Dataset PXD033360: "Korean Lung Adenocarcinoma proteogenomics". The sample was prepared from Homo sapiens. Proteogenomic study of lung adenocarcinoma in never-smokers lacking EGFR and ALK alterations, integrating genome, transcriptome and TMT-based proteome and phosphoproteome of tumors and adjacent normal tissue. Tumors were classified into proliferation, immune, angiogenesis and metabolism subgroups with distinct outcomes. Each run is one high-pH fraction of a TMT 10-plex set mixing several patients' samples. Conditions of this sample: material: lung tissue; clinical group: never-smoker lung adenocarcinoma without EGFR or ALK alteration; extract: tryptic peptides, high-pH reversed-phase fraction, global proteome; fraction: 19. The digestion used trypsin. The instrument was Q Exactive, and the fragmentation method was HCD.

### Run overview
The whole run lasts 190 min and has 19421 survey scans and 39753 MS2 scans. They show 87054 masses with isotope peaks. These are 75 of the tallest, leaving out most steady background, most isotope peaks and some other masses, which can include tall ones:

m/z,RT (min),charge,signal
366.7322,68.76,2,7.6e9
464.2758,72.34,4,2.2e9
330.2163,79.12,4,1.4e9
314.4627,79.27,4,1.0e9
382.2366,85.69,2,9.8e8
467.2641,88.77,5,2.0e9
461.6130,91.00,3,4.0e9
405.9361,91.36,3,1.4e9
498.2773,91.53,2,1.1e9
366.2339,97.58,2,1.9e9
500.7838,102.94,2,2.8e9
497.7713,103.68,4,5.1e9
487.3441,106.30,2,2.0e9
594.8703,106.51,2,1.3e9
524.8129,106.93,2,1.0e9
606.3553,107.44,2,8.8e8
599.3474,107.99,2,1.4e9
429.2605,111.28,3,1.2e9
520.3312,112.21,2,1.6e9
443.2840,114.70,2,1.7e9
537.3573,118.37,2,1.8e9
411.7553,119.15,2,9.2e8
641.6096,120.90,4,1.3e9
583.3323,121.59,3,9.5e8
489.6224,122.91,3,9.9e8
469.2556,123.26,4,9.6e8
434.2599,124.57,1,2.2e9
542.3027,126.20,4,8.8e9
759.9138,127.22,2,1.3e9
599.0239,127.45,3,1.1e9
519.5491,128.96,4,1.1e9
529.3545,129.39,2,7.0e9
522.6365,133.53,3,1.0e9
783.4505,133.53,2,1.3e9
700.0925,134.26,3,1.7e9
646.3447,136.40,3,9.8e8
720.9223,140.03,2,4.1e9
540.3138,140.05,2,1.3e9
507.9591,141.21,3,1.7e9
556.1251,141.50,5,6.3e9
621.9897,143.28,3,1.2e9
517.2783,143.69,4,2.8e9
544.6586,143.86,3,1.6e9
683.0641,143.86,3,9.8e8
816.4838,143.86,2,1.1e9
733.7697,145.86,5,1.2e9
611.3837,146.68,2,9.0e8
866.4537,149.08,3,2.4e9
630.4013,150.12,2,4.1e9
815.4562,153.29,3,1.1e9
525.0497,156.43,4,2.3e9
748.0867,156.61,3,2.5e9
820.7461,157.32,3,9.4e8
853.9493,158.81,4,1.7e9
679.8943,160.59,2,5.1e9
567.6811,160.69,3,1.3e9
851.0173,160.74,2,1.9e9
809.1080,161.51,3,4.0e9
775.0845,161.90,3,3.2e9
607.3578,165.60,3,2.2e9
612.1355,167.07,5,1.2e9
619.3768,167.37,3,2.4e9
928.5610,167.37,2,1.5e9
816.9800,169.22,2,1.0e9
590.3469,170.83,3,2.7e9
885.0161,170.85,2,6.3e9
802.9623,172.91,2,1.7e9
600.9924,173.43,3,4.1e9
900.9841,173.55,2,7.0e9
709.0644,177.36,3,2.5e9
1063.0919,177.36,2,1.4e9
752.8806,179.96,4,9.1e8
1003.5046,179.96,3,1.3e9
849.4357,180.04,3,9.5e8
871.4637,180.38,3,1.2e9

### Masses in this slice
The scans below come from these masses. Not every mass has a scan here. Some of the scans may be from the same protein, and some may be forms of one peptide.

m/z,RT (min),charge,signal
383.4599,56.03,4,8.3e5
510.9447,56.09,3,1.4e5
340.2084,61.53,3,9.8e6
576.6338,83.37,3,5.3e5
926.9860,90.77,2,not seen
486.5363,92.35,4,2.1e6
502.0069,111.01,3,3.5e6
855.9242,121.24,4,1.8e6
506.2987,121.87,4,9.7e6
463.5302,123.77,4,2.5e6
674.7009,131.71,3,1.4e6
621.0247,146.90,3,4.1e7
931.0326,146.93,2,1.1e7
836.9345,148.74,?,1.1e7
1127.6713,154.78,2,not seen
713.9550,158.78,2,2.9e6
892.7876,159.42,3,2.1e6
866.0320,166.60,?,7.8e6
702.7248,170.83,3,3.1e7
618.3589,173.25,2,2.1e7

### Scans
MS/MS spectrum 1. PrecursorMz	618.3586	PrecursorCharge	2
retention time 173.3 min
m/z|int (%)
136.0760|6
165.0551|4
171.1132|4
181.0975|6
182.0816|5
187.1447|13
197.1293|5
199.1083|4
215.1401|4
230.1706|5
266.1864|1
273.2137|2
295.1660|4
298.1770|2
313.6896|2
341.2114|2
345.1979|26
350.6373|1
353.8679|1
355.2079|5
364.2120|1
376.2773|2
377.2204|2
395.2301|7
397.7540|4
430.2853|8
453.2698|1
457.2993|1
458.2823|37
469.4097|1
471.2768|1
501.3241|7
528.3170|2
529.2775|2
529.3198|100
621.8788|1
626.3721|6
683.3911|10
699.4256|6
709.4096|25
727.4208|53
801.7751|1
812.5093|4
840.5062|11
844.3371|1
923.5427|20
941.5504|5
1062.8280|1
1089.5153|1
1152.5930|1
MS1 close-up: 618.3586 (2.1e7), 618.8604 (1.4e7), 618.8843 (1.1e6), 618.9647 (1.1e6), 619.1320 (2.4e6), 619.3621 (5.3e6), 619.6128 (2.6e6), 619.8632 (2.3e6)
Annotation: 182.08: y1 +Y, 295.17: y2 +L, 345.20: b1 +(+229.16)-D, 458.28: b2 +I, 529.32: b3 +A, 626.37: b4 +P, 727.42: b5 +T, 840.51: b6 +L, 941.55: b7 +T, 709.41: b5-H2O, 923.54: b7-H2O, 430.29: a2, 501.32: a3, 699.43: a5, 812.51: a6, 171.11: int. PT-CO, 181.10: int. PT-H2O, 187.14: int. TL-CO, 197.13: int. TL-H2O, 199.11: int. PT, 215.14: int. TL, 136.08: imm. Y, 230.17: whole tag
Rank 1: (+229.16)-DIAPTLTLY, probability 0.99

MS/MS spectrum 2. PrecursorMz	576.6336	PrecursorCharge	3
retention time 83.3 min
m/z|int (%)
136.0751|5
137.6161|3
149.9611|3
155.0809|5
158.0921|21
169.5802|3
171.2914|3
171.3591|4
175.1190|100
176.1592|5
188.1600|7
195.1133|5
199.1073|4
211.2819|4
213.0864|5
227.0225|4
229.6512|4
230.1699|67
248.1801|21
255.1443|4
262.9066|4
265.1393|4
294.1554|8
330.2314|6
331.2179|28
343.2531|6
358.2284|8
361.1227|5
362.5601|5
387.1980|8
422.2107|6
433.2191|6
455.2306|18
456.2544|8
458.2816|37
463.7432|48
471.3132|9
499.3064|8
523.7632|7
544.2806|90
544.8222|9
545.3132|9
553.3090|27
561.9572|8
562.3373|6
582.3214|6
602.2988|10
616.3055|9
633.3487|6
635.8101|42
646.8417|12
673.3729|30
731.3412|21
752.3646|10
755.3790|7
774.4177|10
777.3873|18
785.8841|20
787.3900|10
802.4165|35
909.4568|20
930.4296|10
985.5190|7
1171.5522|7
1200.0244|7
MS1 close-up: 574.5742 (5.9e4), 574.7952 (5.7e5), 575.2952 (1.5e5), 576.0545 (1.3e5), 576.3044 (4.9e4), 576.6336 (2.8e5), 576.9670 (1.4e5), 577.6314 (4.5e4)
Annotation: 175.12: y1 +R, 387.20: y3 +PD, 616.31: y5 +QT, 463.74: y8++ +PGR, 635.81: y11++ +SQE, 343.25: b1 +(+229.16)-L, 458.28: b2 +D, 545.31: b3 +S, 673.37: b4 +Q, 802.42: b5 +E, 777.39: b12++, 158.09: y1-NH3, 755.38: y6-NH3, 909.46: y8-NH3, 455.23: y8-NH3++, 774.42: a5, 155.08: int. PG, 199.11: int. TP, 213.09: int. PD, 230.17: whole tag
Rank 1: (+229.16)-LDSQEPGRQTPDR, probability 0.95

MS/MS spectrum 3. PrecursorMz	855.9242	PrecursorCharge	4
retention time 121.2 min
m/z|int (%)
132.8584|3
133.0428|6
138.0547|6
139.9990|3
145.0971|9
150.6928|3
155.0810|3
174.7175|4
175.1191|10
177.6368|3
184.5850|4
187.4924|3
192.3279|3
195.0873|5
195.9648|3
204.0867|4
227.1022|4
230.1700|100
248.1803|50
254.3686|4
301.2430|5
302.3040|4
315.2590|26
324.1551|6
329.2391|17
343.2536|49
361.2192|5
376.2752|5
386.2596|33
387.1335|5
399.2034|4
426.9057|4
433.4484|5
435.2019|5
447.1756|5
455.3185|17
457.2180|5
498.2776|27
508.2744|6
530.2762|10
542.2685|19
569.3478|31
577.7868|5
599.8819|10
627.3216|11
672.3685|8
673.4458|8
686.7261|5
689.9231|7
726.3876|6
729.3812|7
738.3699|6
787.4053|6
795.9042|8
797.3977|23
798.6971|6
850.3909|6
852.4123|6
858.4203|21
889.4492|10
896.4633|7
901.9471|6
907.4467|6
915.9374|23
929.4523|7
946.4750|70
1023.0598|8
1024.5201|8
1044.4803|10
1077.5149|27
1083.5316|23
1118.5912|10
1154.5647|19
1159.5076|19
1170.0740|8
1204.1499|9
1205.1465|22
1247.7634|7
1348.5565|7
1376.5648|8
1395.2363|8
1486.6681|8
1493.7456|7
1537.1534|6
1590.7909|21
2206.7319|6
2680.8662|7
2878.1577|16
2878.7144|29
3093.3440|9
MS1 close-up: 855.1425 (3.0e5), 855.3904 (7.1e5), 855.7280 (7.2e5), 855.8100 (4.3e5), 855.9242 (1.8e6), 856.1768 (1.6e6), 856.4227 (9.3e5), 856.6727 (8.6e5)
Annotation: 175.12: y1 +R, 361.22: y3 +SV, 498.28: y4 +H, 627.32: y5 +E, 726.39: y6 +V, 889.45: y7 +Y, 946.48: y8 +G, 1083.53: y9 +H, 542.27: y9++, 1154.56: y10 +A, 577.79: y10++, 1493.75: y13 +PEI, 1590.79: y14 +P, 795.90: y14++, 1023.06: y16++ +PK(+229.16), 343.25: b1 +(+229.16)-L, 569.35: b3 +PE, 729.38: b4 +C(+57.02), 858.42: b5 +E, 929.45: b6 +A, 1044.48: b7 +D, 1159.51: b8 +D, 1376.56: b10 +GC(+57.02), 915.94: b12++ +PK(+229.16), 1077.51: b15++ +PPE, 738.37: y13-H2O++, 315.26: a1, 195.09: int. HG, 227.10: int. PE, 324.16: int. PPE, 387.13: int. PEC(+57.02), 455.32: int. PK(+229.16), 457.22: int. HGYV, 508.27: int. PPEIA, 672.37: int. GC(+57.02)PK(+229.16), 133.04: imm. C(cam), 230.17: whole tag
Rank 1: (+229.16)-LPEC(+57.02)EADDGC(+57.02)PK(+229.16)PPEIAHGYVEHSVR, probability 0.99

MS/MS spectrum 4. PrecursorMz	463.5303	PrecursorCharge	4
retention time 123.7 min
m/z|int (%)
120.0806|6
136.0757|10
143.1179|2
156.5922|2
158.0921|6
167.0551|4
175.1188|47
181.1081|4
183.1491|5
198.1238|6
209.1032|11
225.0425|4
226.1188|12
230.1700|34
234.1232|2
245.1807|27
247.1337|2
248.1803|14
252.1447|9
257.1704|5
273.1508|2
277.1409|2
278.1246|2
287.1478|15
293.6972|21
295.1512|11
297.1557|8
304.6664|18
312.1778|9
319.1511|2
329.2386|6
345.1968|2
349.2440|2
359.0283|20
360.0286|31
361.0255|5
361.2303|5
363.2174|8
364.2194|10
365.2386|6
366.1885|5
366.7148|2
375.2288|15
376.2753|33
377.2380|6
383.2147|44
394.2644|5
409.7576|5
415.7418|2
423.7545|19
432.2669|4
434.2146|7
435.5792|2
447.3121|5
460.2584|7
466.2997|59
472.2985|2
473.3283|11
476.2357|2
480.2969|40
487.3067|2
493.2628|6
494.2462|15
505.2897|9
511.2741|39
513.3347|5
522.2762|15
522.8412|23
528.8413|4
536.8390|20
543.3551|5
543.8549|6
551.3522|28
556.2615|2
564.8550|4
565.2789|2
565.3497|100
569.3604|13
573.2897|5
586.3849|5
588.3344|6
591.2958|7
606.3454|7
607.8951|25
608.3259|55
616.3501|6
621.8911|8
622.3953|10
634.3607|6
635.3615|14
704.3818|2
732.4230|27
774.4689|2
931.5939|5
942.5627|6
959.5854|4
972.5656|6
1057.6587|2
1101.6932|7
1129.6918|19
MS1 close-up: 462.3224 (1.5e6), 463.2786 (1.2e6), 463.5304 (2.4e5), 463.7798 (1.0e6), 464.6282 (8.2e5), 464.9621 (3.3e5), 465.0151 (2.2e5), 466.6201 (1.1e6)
Annotation: 175.12: y1 +R, 312.18: y2 +H, 156.59: y2++, 383.21: y3 +A, 511.27: y4 +Q, 608.33: y5 +P, 304.67: y5++, 329.24: b1 +(+229.16)-V, 586.38: b3 +TR, 293.70: b3++, 375.23: b4++ +Y, 423.75: b5++ +P, 959.59: b6 +I, 480.30: b6++, 536.84: b7++ +L, 1129.69: b8 +G, 565.35: b8++, 621.89: b9++ +I, 158.09: y1-NH3, 295.15: y2-NH3, 366.19: y3-NH3, 493.26: y4-H2O, 494.25: y4-NH3, 591.30: y5-NH3, 704.38: y6-NH3, 569.36: b3-NH3, 732.42: b4-NH3, 366.71: b4-NH3++, 942.56: b6-NH3, 931.59: a6, 1101.69: a8, 181.11: int. AH-CO, 198.12: int. PQ-CO, 209.10: int. AH, 226.12: int. PQ, 297.16: int. PQA, 434.21: int. PQAH, 136.08: imm. Y, 230.17: whole tag, 622.40: b9++ iso1
Rank 1: (+229.16)-VTRYPILGIPQAHR isolated at M+1, probability 0.99

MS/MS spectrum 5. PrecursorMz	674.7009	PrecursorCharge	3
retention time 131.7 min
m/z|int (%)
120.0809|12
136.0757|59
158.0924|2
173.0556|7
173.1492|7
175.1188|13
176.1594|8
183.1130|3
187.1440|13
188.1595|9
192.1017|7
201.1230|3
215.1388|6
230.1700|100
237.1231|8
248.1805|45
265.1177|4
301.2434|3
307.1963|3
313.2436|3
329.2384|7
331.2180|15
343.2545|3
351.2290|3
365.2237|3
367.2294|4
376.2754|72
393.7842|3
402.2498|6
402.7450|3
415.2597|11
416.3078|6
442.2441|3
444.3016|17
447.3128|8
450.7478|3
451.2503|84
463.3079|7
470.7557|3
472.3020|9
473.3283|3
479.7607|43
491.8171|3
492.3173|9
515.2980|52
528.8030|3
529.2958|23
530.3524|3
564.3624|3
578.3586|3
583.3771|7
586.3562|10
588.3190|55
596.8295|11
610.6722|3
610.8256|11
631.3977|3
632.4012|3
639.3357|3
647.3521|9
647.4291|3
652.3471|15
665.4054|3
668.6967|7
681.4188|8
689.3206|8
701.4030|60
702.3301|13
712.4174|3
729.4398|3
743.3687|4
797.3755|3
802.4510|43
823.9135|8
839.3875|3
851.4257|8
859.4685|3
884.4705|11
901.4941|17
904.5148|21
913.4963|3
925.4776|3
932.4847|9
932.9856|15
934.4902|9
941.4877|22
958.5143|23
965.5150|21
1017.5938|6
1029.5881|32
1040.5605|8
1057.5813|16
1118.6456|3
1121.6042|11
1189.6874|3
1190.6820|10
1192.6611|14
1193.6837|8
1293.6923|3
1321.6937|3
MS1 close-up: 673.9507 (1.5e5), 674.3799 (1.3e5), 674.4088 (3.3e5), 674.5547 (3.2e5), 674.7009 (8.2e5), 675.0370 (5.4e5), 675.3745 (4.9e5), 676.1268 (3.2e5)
Annotation: 376.28: y1 +K(+229.16), 588.32: y3 +N(-17.03)D, 701.40: y4 +L, 802.45: y5 +T, 965.52: y6 +Y, 1121.60: y8 +GV, 343.25: b1 +(+229.16)-L, 729.44: b4 +RTE, 365.22: b4++, 901.49: b6 +GD, 451.25: b6++, 958.51: b7 +G, 479.76: b7++, 1057.58: b8 +V, 529.30: b8++, 610.83: b9++ +Y, 1321.69: b10 +T, 823.91: b13++ +LN(-17.03)D, 583.38: b3-NH3, 712.42: b4-NH3, 884.47: b6-NH3, 442.24: b6-H2O++, 941.49: b7-NH3, 470.76: b7-H2O++, 1040.56: b8-NH3, 652.35: b10-H2O++, 1029.59: a8, 1293.69: a10, 668.70: precursor-H2O+++, 173.06: int. GD, 187.14: int. TL-CO, 215.14: int. TL, 237.12: int. YT-CO, 265.12: int. YT, 136.08: imm. Y, 230.17: whole tag
Rank 1: (+229.16)-LRTEGDGVYTLN(-17.03)DK(+229.16), probability 0.70

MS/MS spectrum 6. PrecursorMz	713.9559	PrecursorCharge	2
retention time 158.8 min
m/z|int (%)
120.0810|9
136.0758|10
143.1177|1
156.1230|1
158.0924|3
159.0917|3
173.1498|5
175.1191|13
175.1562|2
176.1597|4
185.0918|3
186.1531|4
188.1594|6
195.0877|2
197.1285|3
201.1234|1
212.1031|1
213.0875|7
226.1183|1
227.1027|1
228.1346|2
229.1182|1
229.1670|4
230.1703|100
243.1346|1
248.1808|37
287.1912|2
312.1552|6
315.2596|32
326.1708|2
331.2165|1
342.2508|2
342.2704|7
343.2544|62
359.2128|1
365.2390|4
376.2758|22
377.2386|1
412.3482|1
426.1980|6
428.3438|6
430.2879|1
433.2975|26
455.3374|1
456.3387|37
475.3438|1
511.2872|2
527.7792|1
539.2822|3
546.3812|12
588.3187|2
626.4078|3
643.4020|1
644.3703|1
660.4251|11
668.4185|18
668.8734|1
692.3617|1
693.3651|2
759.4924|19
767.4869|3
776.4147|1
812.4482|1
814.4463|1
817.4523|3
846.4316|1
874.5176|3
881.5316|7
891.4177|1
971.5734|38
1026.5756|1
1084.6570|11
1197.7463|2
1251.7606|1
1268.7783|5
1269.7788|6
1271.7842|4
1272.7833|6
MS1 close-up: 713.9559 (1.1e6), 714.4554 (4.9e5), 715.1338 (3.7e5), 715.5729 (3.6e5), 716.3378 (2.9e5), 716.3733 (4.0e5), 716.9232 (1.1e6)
Annotation: 376.28: y1 +K(+229.16), 433.30: y2 +G, 546.38: y3 +L, 660.43: y4 +N, 759.49: y5 +V, 874.52: y6 +D, 971.57: y7 +P, 1084.66: y8 +L, 343.25: b1 +(+229.16)-I, 456.34: b2 +L, 668.42: b4 +PD, 767.49: b5 +V, 881.53: b6 +N, 643.40: y4-NH3, 315.26: a1, 428.34: a2, 185.09: int. PD-CO, 213.09: int. PD, 228.13: int. NL, 312.16: int. PDV, 326.17: int. LPD, 426.20: int. PDVN, 539.28: int. PDVNL, 230.17: whole tag
Rank 1: (+229.16)-ILPDVNLGK(+229.16), probability 0.99

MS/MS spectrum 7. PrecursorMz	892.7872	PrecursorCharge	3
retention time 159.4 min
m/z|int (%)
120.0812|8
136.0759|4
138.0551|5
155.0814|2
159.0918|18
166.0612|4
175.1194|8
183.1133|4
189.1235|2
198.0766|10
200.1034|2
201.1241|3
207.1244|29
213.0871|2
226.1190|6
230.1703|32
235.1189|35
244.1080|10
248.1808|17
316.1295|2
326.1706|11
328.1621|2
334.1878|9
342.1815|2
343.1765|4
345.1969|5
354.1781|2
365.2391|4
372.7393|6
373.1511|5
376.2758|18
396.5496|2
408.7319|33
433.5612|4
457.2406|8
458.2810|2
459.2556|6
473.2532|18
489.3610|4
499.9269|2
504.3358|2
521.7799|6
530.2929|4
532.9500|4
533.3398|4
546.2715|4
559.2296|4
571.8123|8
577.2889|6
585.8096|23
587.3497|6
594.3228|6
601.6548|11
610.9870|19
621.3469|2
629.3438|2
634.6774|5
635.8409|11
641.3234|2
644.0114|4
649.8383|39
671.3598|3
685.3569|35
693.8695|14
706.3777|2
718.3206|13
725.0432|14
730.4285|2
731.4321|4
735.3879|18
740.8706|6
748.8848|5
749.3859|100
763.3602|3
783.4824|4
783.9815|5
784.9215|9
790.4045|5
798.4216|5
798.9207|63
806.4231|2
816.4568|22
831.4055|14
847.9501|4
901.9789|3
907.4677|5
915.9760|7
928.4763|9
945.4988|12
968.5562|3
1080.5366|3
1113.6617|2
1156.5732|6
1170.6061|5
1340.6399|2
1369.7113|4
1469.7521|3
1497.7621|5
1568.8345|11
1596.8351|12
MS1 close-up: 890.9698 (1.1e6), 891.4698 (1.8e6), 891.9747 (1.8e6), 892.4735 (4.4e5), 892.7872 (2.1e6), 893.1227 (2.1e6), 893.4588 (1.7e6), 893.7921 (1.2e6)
Annotation: 189.12: y2 +VA, 533.34: b2 +(+229.16)-FR, 816.46: b5 +APD, 408.73: b5++, 945.50: b6 +E, 473.25: b6++, 521.78: b7++ +P, 1170.61: b8 +Q, 585.81: b8++, 649.84: b9++ +Q, 1369.71: b10 +A, 685.36: b10++, 1497.76: b11 +Q, 749.39: b11++, 1596.84: b12 +V, 798.92: b12++, 915.98: b14++ +PH, 587.35: b3-NH3, 928.48: b6-NH3, 641.32: b9-NH3++, 740.87: b11-NH3++, 790.40: b12-NH3++, 907.47: b14-NH3++, 1568.83: a12, 200.10: int. QA, 207.12: int. PH-CO, 213.09: int. PD, 226.12: int. PQ, 235.12: int. PH, 244.11: int. WG, 316.13: int. WE, 328.16: int. QQA, 334.19: int. VPH, 343.18: int. VWG, 354.18: int. PQQ, 373.15: int. GWE, 559.23: int. WGWE, 577.29: int. PHVWG, 120.08: imm. F, 159.09: imm. W, 230.17: whole tag
Rank 1: (+229.16)-FRAPDEPQQAQVPHVWGWEVA, probability 0.99

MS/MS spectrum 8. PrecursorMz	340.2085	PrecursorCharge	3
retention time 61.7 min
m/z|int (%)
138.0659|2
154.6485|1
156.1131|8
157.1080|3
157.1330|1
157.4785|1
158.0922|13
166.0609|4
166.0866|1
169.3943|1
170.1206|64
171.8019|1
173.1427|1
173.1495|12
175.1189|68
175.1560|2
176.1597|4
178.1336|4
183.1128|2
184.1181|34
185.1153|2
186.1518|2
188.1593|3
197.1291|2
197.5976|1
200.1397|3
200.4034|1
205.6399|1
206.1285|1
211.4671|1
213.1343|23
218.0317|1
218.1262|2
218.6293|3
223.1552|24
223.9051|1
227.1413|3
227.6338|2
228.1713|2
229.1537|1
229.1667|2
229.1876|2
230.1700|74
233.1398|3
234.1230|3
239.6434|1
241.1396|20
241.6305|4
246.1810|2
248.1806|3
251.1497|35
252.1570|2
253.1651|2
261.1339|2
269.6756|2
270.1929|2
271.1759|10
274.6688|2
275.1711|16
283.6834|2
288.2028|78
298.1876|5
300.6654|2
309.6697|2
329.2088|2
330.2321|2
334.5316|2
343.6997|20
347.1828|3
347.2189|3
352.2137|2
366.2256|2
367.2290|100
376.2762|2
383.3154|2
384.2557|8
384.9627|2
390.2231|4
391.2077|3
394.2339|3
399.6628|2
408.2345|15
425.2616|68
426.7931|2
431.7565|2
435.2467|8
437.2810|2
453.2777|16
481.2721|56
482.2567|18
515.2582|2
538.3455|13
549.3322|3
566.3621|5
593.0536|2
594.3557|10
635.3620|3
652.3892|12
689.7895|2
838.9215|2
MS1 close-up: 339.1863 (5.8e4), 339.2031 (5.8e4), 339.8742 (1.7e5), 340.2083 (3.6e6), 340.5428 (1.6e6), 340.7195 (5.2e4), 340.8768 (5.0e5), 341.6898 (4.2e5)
Annotation: 175.12: y1 +R, 288.20: y2 +L, 538.35: y4 +HL, 269.68: y4++, 298.19: y5++ +G, 652.39: y6 +G, 367.23: b1 +(+229.16)-H, 184.12: b1++, 481.27: b3 +GG, 241.14: b3++, 309.67: b4++ +H, 157.11: y1-H2O, 158.09: y1-NH3, 270.19: y2-H2O, 271.18: y2-NH3, 635.36: y6-NH3, 300.67: b4-H2O++, 453.28: a3, 334.53: precursor-NH3+++, 223.16: int. HL-CO, 251.15: int. HL, 230.17: whole tag
Rank 1: (+229.16)-HGGHLLR, probability 0.70

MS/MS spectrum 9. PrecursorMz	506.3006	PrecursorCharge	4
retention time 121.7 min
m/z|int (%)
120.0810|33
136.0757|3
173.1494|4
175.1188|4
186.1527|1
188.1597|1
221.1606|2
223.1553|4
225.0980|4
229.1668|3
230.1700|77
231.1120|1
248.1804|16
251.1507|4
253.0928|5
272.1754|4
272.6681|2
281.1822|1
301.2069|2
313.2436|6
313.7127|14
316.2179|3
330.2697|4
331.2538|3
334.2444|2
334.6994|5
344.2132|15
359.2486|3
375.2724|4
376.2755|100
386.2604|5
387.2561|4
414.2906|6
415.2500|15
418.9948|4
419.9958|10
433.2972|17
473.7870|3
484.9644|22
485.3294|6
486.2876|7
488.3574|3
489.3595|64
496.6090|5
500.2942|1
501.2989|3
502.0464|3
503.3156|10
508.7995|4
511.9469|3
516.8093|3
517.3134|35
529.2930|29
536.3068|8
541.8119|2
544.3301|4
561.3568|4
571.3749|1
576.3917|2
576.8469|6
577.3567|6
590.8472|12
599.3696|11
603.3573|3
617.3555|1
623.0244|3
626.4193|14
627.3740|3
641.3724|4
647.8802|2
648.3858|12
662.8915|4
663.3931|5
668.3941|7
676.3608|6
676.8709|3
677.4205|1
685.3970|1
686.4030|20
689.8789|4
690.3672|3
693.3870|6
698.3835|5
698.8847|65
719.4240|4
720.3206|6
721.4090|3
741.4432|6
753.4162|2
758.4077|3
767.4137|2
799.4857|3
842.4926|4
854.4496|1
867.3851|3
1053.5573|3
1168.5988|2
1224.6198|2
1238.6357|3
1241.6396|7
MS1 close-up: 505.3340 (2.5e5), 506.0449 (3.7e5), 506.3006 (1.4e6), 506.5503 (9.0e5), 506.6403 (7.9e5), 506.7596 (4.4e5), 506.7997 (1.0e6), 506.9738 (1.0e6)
Annotation: 376.28: y1 +K(+229.16), 489.36: y2 +L, 626.42: y3 +H, 313.71: y3++, 741.44: y4 +D, 842.49: y5 +T, 344.21: b1 +(+229.16)-N, 415.25: b2 +A, 529.29: b3 +N, 676.36: b4 +F, 517.31: b5++ +K(+229.16), 590.85: b6++ +F, 641.37: b7++ +T, 698.88: b8++ +D, 767.41: b9++ +H, 511.95: b9+++, 359.25: y1-NH3, 508.80: b5-NH3++, 689.88: b8-H2O++, 690.37: b8-NH3++, 758.41: b9-H2O++, 316.22: a1, 387.26: a2, 501.30: a3, 502.05: precursor-NH3++++, 223.16: int. HL-CO, 225.10: int. DH-CO, 251.15: int. HL, 253.09: int. DH, 721.41: int. K(+229.16)FTD, 120.08: imm. F, 230.17: whole tag
Rank 1: (+229.16)-NANFK(+229.16)FTDHLK(+229.16), probability 0.99

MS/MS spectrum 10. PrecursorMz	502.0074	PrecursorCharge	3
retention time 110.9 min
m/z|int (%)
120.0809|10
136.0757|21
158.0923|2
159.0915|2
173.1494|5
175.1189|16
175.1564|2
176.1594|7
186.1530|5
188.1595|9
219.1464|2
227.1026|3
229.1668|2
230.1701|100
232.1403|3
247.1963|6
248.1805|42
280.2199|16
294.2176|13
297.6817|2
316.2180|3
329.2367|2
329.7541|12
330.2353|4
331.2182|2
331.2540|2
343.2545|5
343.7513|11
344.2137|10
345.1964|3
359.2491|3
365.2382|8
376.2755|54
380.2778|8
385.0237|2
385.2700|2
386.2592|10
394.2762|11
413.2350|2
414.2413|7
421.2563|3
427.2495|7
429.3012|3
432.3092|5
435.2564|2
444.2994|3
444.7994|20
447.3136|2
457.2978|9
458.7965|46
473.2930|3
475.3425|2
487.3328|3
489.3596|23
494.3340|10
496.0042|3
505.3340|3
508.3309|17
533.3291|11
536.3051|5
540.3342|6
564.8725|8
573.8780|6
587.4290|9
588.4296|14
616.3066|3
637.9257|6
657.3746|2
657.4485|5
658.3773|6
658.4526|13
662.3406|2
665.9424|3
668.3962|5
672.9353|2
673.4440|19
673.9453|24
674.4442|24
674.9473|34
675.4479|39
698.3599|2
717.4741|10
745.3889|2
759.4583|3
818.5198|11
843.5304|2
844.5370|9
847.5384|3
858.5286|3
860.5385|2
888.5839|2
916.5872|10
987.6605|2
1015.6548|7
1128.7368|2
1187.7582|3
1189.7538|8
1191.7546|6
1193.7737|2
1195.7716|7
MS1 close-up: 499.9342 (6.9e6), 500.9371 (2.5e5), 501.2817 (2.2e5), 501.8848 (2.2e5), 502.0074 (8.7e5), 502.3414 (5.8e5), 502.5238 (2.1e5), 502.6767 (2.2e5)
Annotation: 376.28: y1 +K(+229.16), 489.36: y2 +I, 588.43: y3 +V, 717.47: y4 +E, 818.52: y5 +T, 587.43: b1 +(+229.16)-K(+229.16), 294.22: b1++, 343.75: b2++ +V, 394.28: b3++ +T, 916.59: b4 +E, 458.80: b4++, 1015.65: b5 +V, 508.33: b5++, 1128.74: b6 +I, 564.87: b6++, 359.25: y1-NH3, 385.27: b3-H2O++, 987.66: a5, 496.00: precursor-H2O+++, 230.17: whole tag
Rank 1: (+229.16)-K(+229.16)VTEVIK(+229.16), probability 0.99

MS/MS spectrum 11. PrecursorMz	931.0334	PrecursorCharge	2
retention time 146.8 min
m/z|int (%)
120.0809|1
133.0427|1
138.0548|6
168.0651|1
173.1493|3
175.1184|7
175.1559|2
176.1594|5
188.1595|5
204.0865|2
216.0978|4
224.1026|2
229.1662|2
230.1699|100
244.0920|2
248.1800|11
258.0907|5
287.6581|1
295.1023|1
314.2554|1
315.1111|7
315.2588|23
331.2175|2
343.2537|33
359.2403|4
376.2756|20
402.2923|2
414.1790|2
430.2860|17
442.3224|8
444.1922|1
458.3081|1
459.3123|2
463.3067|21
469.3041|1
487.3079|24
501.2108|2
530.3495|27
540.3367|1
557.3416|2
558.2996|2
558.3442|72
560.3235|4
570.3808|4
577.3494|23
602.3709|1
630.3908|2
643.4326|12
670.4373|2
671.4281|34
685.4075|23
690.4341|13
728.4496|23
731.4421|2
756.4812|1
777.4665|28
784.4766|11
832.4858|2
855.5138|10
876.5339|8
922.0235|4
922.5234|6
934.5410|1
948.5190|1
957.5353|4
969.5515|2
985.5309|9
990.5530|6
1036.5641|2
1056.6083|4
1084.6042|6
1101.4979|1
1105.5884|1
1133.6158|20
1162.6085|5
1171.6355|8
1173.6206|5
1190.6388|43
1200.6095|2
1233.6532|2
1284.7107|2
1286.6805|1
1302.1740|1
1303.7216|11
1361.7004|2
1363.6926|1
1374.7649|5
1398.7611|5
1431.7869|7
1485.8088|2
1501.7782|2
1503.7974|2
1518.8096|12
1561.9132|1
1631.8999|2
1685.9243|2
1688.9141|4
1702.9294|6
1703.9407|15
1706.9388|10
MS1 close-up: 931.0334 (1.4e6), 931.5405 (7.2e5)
Annotation: 376.28: y1 +K(+229.16), 463.31: y2 +S, 577.35: y3 +N, 690.43: y4 +L, 777.47: y5 +S, 876.53: y6 +V, 1036.56: y7 +C(+57.02), 1133.62: y8 +P, 1190.64: y9 +G, 1303.72: y10 +I, 1374.76: y11 +A, 1431.79: y12 +G, 1518.81: y13 +S, 343.25: b1 +(+229.16)-I, 430.29: b2 +S, 487.31: b3 +G, 558.34: b4 +A, 671.43: b5 +I, 728.45: b6 +G, 985.53: b8 +PC(+57.02), 1084.60: b9 +V, 1171.64: b10 +S, 1284.71: b11 +L, 1398.76: b12 +N, 560.32: y3-NH3, 1173.62: y9-NH3, 1501.78: y13-NH3, 540.34: b4-H2O, 315.26: a1, 402.29: a2, 459.31: a3, 530.35: a4, 643.43: a5, 957.54: a8, 1056.61: a9, 922.02: precursor-H2O++, 922.52: precursor-NH3++, 216.10: int. SGA, 258.09: int. PC(+57.02), 315.11: int. GPC(+57.02), 414.18: int. GPC(+57.02)V, 444.19: int. PC(+57.02)VS, 133.04: imm. C(cam), 230.17: whole tag
Rank 1: (+229.16)-ISGAIGPC(+57.02)VSLNSK(+229.16), probability 0.99

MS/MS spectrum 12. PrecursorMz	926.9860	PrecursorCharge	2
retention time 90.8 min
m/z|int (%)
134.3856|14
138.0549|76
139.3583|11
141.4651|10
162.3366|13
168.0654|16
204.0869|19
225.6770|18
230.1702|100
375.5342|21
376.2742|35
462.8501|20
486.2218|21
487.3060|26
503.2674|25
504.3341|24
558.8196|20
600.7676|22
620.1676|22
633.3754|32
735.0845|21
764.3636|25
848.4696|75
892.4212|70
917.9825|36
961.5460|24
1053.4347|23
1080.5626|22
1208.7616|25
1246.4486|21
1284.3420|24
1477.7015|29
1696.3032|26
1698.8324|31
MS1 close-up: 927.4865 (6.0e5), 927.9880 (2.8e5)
Annotation: 376.27: y1 +K(+229.16), 504.33: y2 +Q, 633.38: y3 +E, 848.47: y5 +SQ, 961.55: y6 +L, 503.27: b3 +(+229.16)-SGE, 764.36: b6 +SSS, 892.42: b7 +Q, 1477.70: b12, 487.31: y2-NH3, 917.98: precursor-H2O++, 230.17: whole tag
Rank 1: (+229.16)-SGESSSQLSQEQK(+229.16), probability 0.99

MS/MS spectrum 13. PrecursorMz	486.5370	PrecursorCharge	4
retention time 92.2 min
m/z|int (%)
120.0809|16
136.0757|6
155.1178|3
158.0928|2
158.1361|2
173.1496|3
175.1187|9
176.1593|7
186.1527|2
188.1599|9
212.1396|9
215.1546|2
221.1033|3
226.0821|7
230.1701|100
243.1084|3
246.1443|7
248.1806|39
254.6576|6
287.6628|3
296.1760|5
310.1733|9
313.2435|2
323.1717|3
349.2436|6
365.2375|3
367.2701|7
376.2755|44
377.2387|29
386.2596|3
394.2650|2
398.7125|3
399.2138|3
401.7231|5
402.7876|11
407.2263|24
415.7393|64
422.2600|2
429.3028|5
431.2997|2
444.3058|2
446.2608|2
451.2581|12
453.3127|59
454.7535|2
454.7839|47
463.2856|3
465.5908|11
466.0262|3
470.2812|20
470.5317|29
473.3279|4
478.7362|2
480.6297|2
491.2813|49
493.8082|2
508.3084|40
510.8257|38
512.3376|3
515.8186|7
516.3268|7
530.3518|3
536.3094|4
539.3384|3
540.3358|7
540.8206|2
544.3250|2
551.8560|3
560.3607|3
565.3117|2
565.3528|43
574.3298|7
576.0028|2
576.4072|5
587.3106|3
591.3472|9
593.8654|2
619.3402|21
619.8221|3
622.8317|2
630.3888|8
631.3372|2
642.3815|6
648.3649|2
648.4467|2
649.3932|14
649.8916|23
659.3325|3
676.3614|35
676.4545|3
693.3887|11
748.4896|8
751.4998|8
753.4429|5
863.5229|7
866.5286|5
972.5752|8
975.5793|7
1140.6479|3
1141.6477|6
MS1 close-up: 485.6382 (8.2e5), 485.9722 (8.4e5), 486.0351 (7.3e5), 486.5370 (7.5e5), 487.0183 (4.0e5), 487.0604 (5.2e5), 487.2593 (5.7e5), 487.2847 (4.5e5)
Annotation: 376.28: y1 +K(+229.16), 367.27: y2++ +K(+229.16), 402.79: y3++ +A, 453.31: y4++ +T, 510.83: y5++ +D, 560.36: y6++ +V, 377.24: b1 +(+229.16)-F, 491.28: b2 +N, 619.34: b3 +Q, 676.36: b4 +G, 444.31: y4-H2O++, 659.33: b4-NH3, 349.24: a1, 463.29: a2, 591.35: a3, 648.36: a4, 470.28: precursor-CH4SO++++, 512.34: int. TAK(+229.16)-H2O, 530.35: int. TAK(+229.16), 120.08: imm. F, 230.17: whole tag, 470.53: precursor-CH4SO++++ iso1
Rank 1: (+229.16)-FNQGM(+15.99)VDTAK(+229.16)K(+229.16) isolated at M+1, probability 0.90

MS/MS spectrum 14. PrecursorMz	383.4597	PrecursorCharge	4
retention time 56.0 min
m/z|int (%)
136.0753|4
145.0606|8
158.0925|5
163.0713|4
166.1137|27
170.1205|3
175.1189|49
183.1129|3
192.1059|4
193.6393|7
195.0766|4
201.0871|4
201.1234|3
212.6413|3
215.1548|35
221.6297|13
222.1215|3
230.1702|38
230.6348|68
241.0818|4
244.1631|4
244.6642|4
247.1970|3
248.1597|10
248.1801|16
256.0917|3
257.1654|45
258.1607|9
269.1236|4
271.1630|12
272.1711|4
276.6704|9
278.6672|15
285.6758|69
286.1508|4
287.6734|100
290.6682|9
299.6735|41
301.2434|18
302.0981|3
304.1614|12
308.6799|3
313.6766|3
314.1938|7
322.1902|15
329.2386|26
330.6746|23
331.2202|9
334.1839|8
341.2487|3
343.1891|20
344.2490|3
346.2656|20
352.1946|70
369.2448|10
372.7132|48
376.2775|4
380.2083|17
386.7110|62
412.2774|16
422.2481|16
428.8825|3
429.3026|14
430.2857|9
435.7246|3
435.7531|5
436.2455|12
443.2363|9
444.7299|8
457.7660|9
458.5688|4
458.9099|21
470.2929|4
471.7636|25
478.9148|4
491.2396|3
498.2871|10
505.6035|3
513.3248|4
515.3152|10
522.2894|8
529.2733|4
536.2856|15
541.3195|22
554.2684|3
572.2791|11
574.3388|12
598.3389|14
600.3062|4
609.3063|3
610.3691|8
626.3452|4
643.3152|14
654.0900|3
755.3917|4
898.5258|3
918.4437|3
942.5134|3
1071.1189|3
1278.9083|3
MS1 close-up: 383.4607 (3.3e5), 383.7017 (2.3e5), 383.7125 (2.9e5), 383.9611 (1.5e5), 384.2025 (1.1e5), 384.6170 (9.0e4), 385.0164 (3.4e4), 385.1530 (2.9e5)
Annotation: 175.12: y1 +R, 331.22: y2 +R, 166.11: y2++, 230.63: y3++ +E, 330.67: y5++ +AE, 380.21: y6++ +V, 444.73: y7++ +E, 193.64: b1++ +(+229.16)-R, 515.32: b2 +E, 258.16: b2++, 322.19: b3++ +Q, 386.71: b4++ +E, 436.25: b5++ +V, 942.51: b6 +A, 471.76: b6++, 536.29: b7++ +E, 158.09: y1-NH3, 314.19: y2-NH3, 443.24: y3-NH3, 221.63: y3-H2O++, 222.12: y3-NH3++, 572.28: y4-NH3, 286.15: y4-H2O++, 643.32: y5-NH3, 435.72: y7-H2O++, 498.29: b2-NH3, 626.35: b3-NH3, 313.68: b3-NH3++, 755.39: b4-NH3, 230.17: whole tag
Rank 1: (+229.16)-REQEVAEERR, probability 0.99

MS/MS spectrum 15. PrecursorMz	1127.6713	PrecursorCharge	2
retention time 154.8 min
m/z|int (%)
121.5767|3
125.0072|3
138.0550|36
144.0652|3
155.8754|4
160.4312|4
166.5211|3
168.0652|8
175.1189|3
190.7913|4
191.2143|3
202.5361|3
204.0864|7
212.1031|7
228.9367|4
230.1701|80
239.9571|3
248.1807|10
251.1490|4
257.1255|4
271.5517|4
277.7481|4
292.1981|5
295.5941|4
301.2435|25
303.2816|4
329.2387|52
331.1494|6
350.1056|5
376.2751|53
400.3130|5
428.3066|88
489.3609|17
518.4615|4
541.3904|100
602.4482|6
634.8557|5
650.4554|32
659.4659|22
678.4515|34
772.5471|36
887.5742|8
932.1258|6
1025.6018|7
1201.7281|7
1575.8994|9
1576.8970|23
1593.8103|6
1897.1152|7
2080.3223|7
Annotation: 376.28: y1 +K(+229.16), 489.36: y2 +I, 602.45: y3 +L, 659.47: y4 +G, 772.55: y5 +I, 887.57: y6 +D, 1201.73: y9 +SQV, 1575.90: y12 +PNY, 329.24: b1 +(+229.16)-V, 428.31: b2 +V, 541.39: b3 +L, 678.45: b4 +H, 301.24: a1, 400.31: a2, 650.46: a4, 212.10: int. PN, 251.15: int. LH, 230.17: whole tag, 1576.90: y12 iso1
Rank 1: (+229.16)-VVLHPNYSQVDIGLIK(+229.16) isolated at M+1, probability 0.98

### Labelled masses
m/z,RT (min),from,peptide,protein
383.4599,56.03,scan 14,(+229.16)-REQEVAEERR,MISP
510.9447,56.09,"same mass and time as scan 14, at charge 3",(+229.16)-REQEVAEERR,MISP
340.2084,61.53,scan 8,(+229.16)-HGGHLLR (uncertain),-
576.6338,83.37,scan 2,(+229.16)-LDSQEPGRQTPDR,CXorf38
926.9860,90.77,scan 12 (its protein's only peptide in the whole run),(+229.16)-SGESSSQLSQEQK(+229.16),PPP1R21 (rests on one peptide)
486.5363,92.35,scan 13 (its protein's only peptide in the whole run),(+229.16)-FNQGM(+15.99)VDTAK(+229.16)K(+229.16) isolated at M+1,CRELD2 (rests on one peptide)
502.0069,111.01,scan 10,(+229.16)-K(+229.16)VTEVIK(+229.16),CXorf38
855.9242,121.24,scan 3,(+229.16)-LPEC(+57.02)EADDGC(+57.02)PK(+229.16)PPEIAHGYVEHSVR,HP
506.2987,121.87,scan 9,(+229.16)-NANFK(+229.16)FTDHLK(+229.16),HP
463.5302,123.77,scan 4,(+229.16)-VTRYPILGIPQAHR isolated at M+1,MISP
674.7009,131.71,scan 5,(+229.16)-LRTEGDGVYTLN(-17.03)DK(+229.16) (uncertain),"HP (or a close relative), if the peptide is right"
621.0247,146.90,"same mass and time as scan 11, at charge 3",(+229.16)-ISGAIGPC(+57.02)VSLNSK(+229.16),SEC23A
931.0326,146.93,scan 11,(+229.16)-ISGAIGPC(+57.02)VSLNSK(+229.16),SEC23A
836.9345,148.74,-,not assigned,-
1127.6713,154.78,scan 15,(+229.16)-VVLHPNYSQVDIGLIK(+229.16) isolated at M+1,HP
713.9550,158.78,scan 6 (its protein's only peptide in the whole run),(+229.16)-ILPDVNLGK(+229.16),SNX14 (rests on one peptide)
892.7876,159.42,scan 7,(+229.16)-FRAPDEPQQAQVPHVWGWEVA,MISP
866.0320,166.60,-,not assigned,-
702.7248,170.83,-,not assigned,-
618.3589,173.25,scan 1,(+229.16)-DIAPTLTLY,HP (or a close relative)

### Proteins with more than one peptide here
- Scans 1, 3, 9 and 15: 4 peptides of Haptoglobin (HP, P00738). These scans cover residues 83-108, 216-224, 236-251 and 287-297 of its 406 residues. 1 of the peptides could also come from a close relative. Scan 5 may belong here too.
- Scans 2 and 10: 2 peptides of Uncharacterized protein CXorf38 (CXorf38, Q8TB03). These scans cover residues 154-160 and 305-317 of its 319 residues.
- Scans 4, 7 and 14: 3 peptides of Mitotic interactor and substrate of PLK1 (MISP, Q8IVT2). These scans cover residues 4-17, 511-531 and 557-566 of its 679 residues.